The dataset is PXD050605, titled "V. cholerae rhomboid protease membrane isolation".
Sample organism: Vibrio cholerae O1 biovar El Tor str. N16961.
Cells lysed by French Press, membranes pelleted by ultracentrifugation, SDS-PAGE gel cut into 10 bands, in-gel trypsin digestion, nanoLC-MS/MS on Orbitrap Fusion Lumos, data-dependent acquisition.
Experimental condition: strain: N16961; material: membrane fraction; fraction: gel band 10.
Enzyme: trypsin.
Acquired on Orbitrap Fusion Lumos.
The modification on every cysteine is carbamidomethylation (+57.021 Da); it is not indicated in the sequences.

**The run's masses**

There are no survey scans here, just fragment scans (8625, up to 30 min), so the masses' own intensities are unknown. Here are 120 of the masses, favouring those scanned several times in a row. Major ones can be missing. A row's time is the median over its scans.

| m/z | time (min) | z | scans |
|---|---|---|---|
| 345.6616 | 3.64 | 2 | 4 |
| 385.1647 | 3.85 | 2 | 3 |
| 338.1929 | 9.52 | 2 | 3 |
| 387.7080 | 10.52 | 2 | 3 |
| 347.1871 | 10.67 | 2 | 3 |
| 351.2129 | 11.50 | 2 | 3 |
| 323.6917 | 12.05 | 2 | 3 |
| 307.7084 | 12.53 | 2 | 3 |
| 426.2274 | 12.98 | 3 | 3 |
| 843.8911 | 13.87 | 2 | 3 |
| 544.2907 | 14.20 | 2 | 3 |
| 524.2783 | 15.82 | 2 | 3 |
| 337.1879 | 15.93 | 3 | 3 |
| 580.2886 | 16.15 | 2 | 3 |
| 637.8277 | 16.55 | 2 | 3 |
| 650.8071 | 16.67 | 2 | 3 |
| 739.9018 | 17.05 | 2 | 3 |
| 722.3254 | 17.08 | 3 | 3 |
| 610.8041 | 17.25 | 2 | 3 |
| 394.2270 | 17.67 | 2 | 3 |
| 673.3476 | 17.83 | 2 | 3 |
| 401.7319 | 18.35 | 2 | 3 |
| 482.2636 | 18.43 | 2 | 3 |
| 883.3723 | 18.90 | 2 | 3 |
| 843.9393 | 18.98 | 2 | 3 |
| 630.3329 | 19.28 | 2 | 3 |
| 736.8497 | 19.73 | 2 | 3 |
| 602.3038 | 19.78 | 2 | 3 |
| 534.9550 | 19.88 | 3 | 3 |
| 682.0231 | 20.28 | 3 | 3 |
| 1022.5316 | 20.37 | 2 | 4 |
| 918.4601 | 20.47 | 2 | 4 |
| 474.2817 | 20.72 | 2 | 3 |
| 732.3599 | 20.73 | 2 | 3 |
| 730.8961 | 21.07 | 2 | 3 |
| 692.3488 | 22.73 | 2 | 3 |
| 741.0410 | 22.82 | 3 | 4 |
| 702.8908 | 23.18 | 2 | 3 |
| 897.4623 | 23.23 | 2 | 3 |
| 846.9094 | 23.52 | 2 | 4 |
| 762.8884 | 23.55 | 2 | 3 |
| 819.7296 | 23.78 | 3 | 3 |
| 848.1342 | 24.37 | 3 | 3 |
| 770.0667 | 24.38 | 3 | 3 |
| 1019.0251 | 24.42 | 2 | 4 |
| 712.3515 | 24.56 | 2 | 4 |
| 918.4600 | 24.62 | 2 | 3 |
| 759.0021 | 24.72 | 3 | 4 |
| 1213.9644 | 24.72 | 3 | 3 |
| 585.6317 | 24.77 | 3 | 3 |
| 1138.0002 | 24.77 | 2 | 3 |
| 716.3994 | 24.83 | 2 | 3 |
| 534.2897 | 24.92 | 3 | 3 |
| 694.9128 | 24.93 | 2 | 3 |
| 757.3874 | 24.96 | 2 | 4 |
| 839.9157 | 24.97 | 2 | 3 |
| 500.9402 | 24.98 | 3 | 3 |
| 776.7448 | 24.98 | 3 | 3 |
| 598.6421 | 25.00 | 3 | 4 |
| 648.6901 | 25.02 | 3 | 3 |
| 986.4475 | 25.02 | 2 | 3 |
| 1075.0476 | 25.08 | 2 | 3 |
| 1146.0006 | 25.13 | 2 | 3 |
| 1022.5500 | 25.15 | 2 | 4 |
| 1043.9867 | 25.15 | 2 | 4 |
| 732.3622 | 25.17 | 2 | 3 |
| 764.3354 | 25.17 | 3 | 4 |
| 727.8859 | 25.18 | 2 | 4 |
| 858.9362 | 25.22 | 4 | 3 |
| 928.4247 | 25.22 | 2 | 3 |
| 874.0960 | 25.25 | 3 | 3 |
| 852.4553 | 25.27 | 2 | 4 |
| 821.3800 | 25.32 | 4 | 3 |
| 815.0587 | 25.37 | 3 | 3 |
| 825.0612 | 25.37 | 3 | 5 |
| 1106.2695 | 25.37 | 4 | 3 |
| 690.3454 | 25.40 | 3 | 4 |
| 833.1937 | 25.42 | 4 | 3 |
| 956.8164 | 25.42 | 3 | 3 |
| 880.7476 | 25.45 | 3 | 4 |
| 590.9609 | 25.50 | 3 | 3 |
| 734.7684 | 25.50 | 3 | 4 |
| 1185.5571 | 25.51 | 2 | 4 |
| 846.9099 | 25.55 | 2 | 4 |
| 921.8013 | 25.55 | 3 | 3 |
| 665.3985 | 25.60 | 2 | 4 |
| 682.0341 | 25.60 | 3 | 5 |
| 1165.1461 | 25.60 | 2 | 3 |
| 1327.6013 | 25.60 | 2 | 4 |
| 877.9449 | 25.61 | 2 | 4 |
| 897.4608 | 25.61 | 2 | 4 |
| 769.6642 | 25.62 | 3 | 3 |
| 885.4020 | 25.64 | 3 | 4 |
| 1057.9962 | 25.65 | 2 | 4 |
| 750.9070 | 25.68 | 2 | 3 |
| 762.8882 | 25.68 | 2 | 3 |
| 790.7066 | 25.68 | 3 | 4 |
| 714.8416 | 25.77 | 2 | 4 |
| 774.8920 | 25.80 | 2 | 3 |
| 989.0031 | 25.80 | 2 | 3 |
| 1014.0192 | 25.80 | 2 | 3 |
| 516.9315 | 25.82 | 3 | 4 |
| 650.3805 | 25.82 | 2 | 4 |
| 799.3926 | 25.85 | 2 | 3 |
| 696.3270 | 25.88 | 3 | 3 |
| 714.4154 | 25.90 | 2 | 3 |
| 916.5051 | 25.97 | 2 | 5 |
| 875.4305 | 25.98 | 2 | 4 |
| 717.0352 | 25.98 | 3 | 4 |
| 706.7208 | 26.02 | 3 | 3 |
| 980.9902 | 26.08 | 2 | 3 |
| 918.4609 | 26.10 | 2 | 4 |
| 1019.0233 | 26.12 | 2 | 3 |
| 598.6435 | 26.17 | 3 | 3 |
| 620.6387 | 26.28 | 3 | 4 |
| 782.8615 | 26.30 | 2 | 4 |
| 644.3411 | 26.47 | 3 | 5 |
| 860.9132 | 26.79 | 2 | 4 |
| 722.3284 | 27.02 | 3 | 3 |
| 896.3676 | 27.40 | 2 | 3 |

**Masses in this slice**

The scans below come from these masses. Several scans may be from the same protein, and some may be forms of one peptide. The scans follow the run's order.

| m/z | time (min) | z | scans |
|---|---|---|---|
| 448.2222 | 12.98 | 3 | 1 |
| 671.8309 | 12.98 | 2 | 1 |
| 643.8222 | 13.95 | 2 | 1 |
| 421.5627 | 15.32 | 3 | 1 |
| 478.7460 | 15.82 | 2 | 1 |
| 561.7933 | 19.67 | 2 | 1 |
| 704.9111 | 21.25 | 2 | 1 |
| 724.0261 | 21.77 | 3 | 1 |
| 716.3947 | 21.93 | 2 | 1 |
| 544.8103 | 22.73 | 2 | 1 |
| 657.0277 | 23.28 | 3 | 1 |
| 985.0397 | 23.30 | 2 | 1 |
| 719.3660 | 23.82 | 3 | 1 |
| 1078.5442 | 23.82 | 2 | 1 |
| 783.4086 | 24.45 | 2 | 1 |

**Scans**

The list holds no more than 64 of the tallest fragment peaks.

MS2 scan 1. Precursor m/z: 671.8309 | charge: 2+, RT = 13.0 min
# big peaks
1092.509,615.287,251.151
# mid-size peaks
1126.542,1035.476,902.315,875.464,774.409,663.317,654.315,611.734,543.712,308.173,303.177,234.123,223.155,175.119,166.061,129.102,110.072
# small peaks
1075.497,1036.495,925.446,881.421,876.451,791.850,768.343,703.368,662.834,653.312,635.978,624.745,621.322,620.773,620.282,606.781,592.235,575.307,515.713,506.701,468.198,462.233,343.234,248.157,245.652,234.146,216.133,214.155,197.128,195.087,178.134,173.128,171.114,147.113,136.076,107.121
Shortlist:
#1 IHGCTAQLSAER (prob. 0.99)
Assignments: 175.119 -> y(1), 462.233 -> y(4), 575.307 -> y(5), 703.368 -> y(6), 774.409 -> y(7), 875.464 -> y(8), 1035.476 -> y(9), 1092.509 -> y(10), 615.287 -> y(11)(2+), 251.151 -> b(2), 308.173 -> b(3), 468.198 -> b(4), 768.343 -> b(7), 881.421 -> b(8), 1075.497 -> y(10)-17, 606.781 -> y(11)-17(2+), 223.155 -> a(2), 662.834 -> parent-18(2+), 663.317 -> parent-17(2+), 195.087 -> internal-HG, 110.072 -> imm. H

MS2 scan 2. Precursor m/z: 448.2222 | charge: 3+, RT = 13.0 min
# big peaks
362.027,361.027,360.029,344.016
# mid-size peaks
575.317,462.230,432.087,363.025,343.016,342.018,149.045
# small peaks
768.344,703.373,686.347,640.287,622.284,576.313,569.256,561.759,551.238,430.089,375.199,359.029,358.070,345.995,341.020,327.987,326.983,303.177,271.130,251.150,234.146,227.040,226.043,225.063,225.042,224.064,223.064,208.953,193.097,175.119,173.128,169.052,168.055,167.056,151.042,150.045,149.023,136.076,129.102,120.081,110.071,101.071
Same neutral mass as scan 1, in a different charge state and at about the same time. Recurring here: that scan's b(2), b(7), y(1), y(4), y(5) and y(6).
Shortlist:
#1 IHGCTAQLSAER (prob. 0.90)
Assignments: 175.119 -> y(1), 375.199 -> y(3), 462.230 -> y(4), 575.317 -> y(5), 703.373 -> y(6), 251.150 -> b(2), 569.256 -> b(5), 640.287 -> b(6), 768.344 -> b(7), 686.347 -> y(6)-17, 551.238 -> b(5)-18, 101.071 -> imm. Q, 110.071 -> imm. H

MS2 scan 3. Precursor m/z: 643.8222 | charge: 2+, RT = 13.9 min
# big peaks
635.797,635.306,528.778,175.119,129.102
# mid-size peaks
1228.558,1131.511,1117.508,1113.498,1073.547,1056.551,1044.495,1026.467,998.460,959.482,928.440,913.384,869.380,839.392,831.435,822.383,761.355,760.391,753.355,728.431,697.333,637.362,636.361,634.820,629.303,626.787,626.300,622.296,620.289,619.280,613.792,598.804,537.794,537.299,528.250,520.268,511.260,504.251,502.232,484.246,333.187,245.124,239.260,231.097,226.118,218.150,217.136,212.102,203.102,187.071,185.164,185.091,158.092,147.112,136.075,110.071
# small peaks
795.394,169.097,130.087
Shortlist:
#1 TEPQAYIHEAK (prob. 0.99)
Assignments: 147.112 -> y(1), 218.150 -> y(2), 484.246 -> y(4), 760.391 -> y(6), 831.435 -> y(7), 959.482 -> y(8), 1056.551 -> y(9), 528.778 -> y(9)(2+), 231.097 -> b(2), 129.102 -> y(1)-18, 130.087 -> y(1)-17, 520.268 -> y(9)-17(2+), 203.102 -> a(2), 634.820 -> parent-18(2+), 635.306 -> parent-17(2+), 110.071 -> imm. H, 136.075 -> imm. Y

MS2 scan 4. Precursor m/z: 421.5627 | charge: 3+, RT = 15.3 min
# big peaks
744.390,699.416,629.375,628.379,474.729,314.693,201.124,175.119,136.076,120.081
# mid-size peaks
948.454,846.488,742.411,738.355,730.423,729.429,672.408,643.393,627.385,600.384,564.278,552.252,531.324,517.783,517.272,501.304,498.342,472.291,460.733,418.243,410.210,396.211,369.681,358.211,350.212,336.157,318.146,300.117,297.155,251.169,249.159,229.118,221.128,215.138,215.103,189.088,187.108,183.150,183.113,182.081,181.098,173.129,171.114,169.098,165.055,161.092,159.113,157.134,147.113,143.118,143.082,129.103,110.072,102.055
Shortlist:
#1 VESTFAPIKDR (prob. 0.99)
Assignments: 175.119 -> y(1), 418.243 -> y(3), 531.324 -> y(4), 628.379 -> y(5), 314.693 -> y(5)(2+), 699.416 -> y(6), 350.212 -> y(6)(2+), 846.488 -> y(7), 517.783 -> y(9)(2+), 229.118 -> b(2), 201.124 -> a(2), 318.146 -> internal-STF-18, 336.157 -> internal-STF, 102.055 -> imm. E, 120.081 -> imm. F

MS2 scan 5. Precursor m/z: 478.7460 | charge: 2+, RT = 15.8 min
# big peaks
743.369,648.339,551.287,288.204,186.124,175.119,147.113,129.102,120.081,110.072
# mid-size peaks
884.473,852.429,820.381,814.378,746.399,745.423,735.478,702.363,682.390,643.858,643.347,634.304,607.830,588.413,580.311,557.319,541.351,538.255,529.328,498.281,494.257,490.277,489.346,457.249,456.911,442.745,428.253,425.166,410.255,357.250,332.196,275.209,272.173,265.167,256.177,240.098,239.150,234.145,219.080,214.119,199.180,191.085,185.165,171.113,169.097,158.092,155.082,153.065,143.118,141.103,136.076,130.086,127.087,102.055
Shortlist:
#1 NVYTFNAK (prob. 0.95)
Assignments: 147.113 -> y(1), 332.196 -> y(3), 580.311 -> y(5), 743.369 -> y(6), 214.119 -> b(2), 129.102 -> y(1)-18, 130.086 -> y(1)-17, 186.124 -> a(2), 120.081 -> imm. F, 136.076 -> imm. Y

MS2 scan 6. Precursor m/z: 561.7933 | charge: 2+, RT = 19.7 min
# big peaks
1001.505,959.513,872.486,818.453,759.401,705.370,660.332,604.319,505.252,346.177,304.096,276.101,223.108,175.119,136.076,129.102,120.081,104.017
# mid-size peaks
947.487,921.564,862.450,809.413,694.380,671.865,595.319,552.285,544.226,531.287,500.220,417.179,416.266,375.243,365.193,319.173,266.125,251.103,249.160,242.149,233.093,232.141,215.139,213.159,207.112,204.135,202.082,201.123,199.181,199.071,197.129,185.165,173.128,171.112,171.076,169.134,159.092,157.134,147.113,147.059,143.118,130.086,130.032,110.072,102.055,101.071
Shortlist:
#1 YSLVEDIQR (prob. 0.99)
Assignments: 175.119 -> y(1), 416.266 -> y(3), 531.287 -> y(4), 660.332 -> y(5), 759.401 -> y(6), 872.486 -> y(7), 959.513 -> y(8), 251.103 -> b(2), 233.093 -> b(2)-18, 346.177 -> b(3)-18, 223.108 -> a(2), 101.071 -> imm. Q, 102.055 -> imm. E, 136.076 -> imm. Y

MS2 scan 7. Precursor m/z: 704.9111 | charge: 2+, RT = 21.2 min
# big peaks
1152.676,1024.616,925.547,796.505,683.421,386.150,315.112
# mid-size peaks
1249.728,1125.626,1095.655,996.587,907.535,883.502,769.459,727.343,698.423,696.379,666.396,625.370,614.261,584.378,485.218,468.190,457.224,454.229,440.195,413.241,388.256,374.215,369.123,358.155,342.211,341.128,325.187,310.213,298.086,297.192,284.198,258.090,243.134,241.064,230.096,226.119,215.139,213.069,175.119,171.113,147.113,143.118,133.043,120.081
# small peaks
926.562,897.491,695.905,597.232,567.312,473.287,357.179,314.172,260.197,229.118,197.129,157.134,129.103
Shortlist:
#1 VAIELNANPVQLK (prob. 0.90)
Assignments: 147.113 -> y(1), 260.197 -> y(2), 388.256 -> y(3), 584.378 -> y(5), 698.423 -> y(6), 769.459 -> y(7), 883.502 -> y(8), 996.587 -> y(9), 1125.626 -> y(10), 171.113 -> b(2), 284.198 -> b(3), 413.241 -> b(4), 129.103 -> y(1)-18, 143.118 -> a(2), 695.905 -> parent-18(2+)
Likely co-fragmented peptide: CPGAVELPLVAQR (2+, m/z 705.38): 175.119 -> y(1), 258.090 -> b(2), 315.112 -> b(3), 374.215 -> y(3), 386.150 -> b(4), 473.287 -> y(4), 485.218 -> b(5), 614.261 -> b(6), 683.421 -> y(6), 727.343 -> b(7), 796.505 -> y(7), 925.547 -> y(8), 1024.616 -> y(9), 1095.655 -> y(10), 1152.676 -> y(11), 1249.728 -> y(12)

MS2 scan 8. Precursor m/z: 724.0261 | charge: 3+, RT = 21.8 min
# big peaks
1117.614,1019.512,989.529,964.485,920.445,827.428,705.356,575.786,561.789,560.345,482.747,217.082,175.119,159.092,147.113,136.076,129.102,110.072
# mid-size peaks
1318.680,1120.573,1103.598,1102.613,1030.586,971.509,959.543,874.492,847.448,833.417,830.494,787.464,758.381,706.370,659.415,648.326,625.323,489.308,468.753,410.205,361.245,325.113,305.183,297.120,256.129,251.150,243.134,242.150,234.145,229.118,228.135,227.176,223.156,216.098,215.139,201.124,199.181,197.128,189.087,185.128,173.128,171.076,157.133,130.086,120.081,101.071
Shortlist:
#1 TIATNSDKLM[Oxidation]DNTSMRSLR (prob. 0.25)
Assignments: 175.119 -> y(1), 964.485 -> y(8), 482.747 -> y(8)(2+), 215.139 -> b(2), 833.417 -> y(7)-17, 197.128 -> b(2)-18

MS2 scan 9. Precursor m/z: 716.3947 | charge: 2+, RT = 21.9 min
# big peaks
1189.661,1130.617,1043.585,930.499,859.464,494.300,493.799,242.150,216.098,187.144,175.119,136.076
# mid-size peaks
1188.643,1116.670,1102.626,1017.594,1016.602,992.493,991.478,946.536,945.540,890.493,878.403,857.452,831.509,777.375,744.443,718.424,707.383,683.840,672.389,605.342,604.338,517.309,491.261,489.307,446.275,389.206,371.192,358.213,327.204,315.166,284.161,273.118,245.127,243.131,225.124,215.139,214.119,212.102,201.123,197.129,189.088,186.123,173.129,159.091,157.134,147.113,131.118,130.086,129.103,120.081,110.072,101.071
Shortlist:
#1 TSLSLADNIATAVR (prob. 0.99)
Assignments: 175.119 -> y(1), 446.275 -> y(4), 517.309 -> y(5), 744.443 -> y(7), 859.464 -> y(8), 930.499 -> y(9), 1043.585 -> y(10), 1130.617 -> y(11), 189.088 -> b(2), 389.206 -> b(4), 284.161 -> b(3)-18, 371.192 -> b(4)-18, 707.383 -> parent-18(2+)

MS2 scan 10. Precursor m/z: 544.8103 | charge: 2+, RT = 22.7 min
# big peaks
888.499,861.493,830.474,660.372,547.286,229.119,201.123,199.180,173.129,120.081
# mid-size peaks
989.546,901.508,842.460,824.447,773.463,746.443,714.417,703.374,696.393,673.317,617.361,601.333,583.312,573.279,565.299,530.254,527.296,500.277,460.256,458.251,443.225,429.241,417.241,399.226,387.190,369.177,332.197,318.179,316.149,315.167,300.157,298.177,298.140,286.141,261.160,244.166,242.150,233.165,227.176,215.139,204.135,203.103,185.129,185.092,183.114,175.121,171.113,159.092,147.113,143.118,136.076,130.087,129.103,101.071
Shortlist:
#1 VTDILQMIR (prob. 0.98)
Assignments: 175.121 -> y(1), 773.463 -> y(6), 888.499 -> y(7), 989.546 -> y(8), 201.123 -> b(2), 316.149 -> b(3), 429.241 -> b(4), 183.114 -> b(2)-18, 298.140 -> b(3)-18, 173.129 -> a(2), 101.071 -> imm. Q

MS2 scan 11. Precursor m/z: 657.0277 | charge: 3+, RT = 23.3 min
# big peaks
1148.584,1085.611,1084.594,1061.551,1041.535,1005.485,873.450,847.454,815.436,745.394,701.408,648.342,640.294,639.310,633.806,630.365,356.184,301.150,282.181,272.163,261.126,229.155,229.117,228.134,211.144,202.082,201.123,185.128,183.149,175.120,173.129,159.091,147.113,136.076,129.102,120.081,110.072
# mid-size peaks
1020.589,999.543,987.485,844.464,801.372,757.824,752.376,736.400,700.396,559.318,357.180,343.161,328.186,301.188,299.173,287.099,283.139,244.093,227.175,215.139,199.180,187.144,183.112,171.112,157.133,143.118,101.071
Shortlist:
#1 SIAEQTNLLALNAAIEAAR (prob. 0.90)
Assignments: 175.120 -> y(1), 559.318 -> y(5), 630.365 -> y(6), 815.436 -> y(8), 999.543 -> y(10), 201.123 -> b(2), 272.163 -> b(3), 183.112 -> b(2)-18, 173.129 -> a(2), 101.071 -> imm. Q

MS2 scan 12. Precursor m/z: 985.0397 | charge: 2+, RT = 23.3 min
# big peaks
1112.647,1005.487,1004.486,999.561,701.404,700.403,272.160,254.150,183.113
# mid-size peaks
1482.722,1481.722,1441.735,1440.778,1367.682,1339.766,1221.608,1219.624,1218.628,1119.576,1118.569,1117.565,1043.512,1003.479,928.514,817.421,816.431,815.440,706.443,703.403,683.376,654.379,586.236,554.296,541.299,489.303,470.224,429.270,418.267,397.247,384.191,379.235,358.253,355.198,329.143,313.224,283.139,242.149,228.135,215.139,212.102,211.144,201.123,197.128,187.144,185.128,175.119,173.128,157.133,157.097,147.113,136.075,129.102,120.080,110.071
Same neutral mass as scan 11, at another charge and at about the same time. Recurring here: that scan's b(2), b(3), y(1), y(8) and y(10).
Shortlist:
#1 SIAEQTNLLALNAAIEAAR (prob. 0.98)
Assignments: 175.119 -> y(1), 701.404 -> y(7), 815.440 -> y(8), 928.514 -> y(9), 999.561 -> y(10), 1112.647 -> y(11), 1339.766 -> y(13), 201.123 -> b(2), 272.160 -> b(3), 541.299 -> y(5)-18, 683.376 -> y(7)-18, 183.113 -> b(2)-18, 254.150 -> b(3)-18, 173.128 -> a(2), 329.143 -> internal-AEQ

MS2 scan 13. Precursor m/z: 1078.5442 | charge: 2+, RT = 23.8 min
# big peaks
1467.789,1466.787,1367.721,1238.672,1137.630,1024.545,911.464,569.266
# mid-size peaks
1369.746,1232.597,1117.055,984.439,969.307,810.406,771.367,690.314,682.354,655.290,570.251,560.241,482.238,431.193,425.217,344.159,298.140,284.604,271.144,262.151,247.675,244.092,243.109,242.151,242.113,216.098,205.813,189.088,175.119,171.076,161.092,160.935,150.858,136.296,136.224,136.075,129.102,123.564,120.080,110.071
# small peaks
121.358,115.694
Shortlist:
#1 TSASTNQVETLLTQLSGYSR (prob. 0.99)
Assignments: 175.119 -> y(1), 262.151 -> y(2), 425.217 -> y(3), 482.238 -> y(4), 569.266 -> y(5), 682.354 -> y(6), 810.406 -> y(7), 911.464 -> y(8), 1024.545 -> y(9), 1137.630 -> y(10), 1238.672 -> y(11), 1367.721 -> y(12), 1466.787 -> y(13), 189.088 -> b(2), 690.314 -> b(7), 171.076 -> b(2)-18, 242.113 -> b(3)-18, 771.367 -> b(8)-18, 161.092 -> a(2), 216.098 -> internal-TN, 242.151 -> internal-QL, 243.109 -> internal-NQ, 344.159 -> internal-TNQ, 431.193 -> internal-STNQ, 136.075 -> imm. Y, 1467.789 -> y(13) M+1

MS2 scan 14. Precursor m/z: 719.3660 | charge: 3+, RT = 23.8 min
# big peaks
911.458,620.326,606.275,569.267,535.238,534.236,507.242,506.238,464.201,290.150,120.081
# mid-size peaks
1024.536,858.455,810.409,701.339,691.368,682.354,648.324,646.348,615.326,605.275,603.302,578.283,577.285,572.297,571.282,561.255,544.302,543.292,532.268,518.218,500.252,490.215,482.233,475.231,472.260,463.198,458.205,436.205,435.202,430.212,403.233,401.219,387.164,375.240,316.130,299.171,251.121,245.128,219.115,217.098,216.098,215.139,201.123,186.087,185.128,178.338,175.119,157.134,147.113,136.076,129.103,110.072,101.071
Same neutral mass as scan 13, in a different charge state and at about the same time. Shared peaks include scan 13's y(1), y(4), y(5), y(6), y(7), y(8) and y(9).
Shortlist:
#1 TSASTNQVETLLTQLSGYSR (prob. 0.90)
Assignments: 175.119 -> y(1), 482.233 -> y(4), 569.267 -> y(5), 682.354 -> y(6), 810.409 -> y(7), 911.458 -> y(8), 1024.536 -> y(9), 245.128 -> y(2)-17, 101.071 -> imm. Q, 136.076 -> imm. Y

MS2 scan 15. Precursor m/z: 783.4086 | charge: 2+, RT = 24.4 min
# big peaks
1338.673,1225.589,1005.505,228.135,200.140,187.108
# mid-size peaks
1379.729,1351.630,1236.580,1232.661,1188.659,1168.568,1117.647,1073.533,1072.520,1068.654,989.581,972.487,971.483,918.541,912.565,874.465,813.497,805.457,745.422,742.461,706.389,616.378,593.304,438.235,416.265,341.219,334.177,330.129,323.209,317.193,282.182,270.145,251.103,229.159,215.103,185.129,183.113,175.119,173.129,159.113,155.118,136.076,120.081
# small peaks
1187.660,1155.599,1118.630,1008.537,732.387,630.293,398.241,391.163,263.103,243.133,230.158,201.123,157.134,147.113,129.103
Shortlist:
#1 NLIGYMEESLVAAR (prob. 0.90)
Assignments: 175.119 -> y(1), 317.193 -> y(3), 416.265 -> y(4), 616.378 -> y(6), 745.422 -> y(7), 874.465 -> y(8), 1005.505 -> y(9), 1168.568 -> y(10), 1225.589 -> y(11), 1338.673 -> y(12), 228.135 -> b(2), 341.219 -> b(3), 398.241 -> b(4), 323.209 -> b(3)-18, 200.140 -> a(2), 173.129 -> internal-SL-28, 183.113 -> internal-SL-18, 201.123 -> internal-SL, 334.177 -> internal-IGY, 136.076 -> imm. Y

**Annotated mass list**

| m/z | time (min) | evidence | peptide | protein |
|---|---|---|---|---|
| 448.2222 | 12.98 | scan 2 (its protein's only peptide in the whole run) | IHGCTAQLSAER | OsmC/Ohr family protein (Q9KLA8) (rests on one peptide) |
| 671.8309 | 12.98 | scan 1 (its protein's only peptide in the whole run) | IHGCTAQLSAER | OsmC/Ohr family protein (Q9KLA8) (rests on one peptide) |
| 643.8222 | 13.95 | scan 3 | TEPQAYIHEAK | dam |
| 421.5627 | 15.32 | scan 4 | VESTFAPIKDR | Methyl-accepting chemotaxis protein (Q9KND4) |
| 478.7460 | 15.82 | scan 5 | NVYTFNAK | Methyl-accepting chemotaxis protein (Q9KND4) |
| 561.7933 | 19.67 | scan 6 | YSLVEDIQR | dam |
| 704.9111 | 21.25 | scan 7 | VAIELNANPVQLK | Methyl-accepting chemotaxis protein (Q9KND4) |
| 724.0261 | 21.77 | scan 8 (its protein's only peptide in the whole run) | TIATNSDKLM[Oxidation]DNTSMRSLR (only a guess) | Phosphate transport system permease protein (Q9KN94), if the peptide is right (rests on one peptide) |
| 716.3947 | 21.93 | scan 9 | TSLSLADNIATAVR | Methyl-accepting chemotaxis protein (Q9KND4) |
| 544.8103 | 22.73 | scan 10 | VTDILQMIR | Methyl-accepting chemotaxis protein (Q9KND4) |
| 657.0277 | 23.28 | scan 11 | SIAEQTNLLALNAAIEAAR | Methyl-accepting chemotaxis protein (Q9KND4) |
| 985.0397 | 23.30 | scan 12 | SIAEQTNLLALNAAIEAAR | Methyl-accepting chemotaxis protein (Q9KND4) |
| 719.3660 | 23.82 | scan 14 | TSASTNQVETLLTQLSGYSR | Methyl-accepting chemotaxis protein (Q9KND4) |
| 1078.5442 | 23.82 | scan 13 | TSASTNQVETLLTQLSGYSR | Methyl-accepting chemotaxis protein (Q9KND4) |
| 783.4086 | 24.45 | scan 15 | NLIGYMEESLVAAR | Methyl-accepting chemotaxis protein (Q9KND4) |

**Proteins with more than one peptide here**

- Scans 3 and 6: 2 peptides of DNA adenine methylase (dam, P0C6Q8). These scans cover residues 15-23 and 68-78 of its 277 residues.
- Scans 4, 5, 7, 9, 10, 11, 12, 13, 14 and 15: 8 peptides of Methyl-accepting chemotaxis protein (VC_A0031, Q9KND4). These scans cover residues 47-60, 71-91, 239-249, 351-378 and 400-433 of its 521 residues.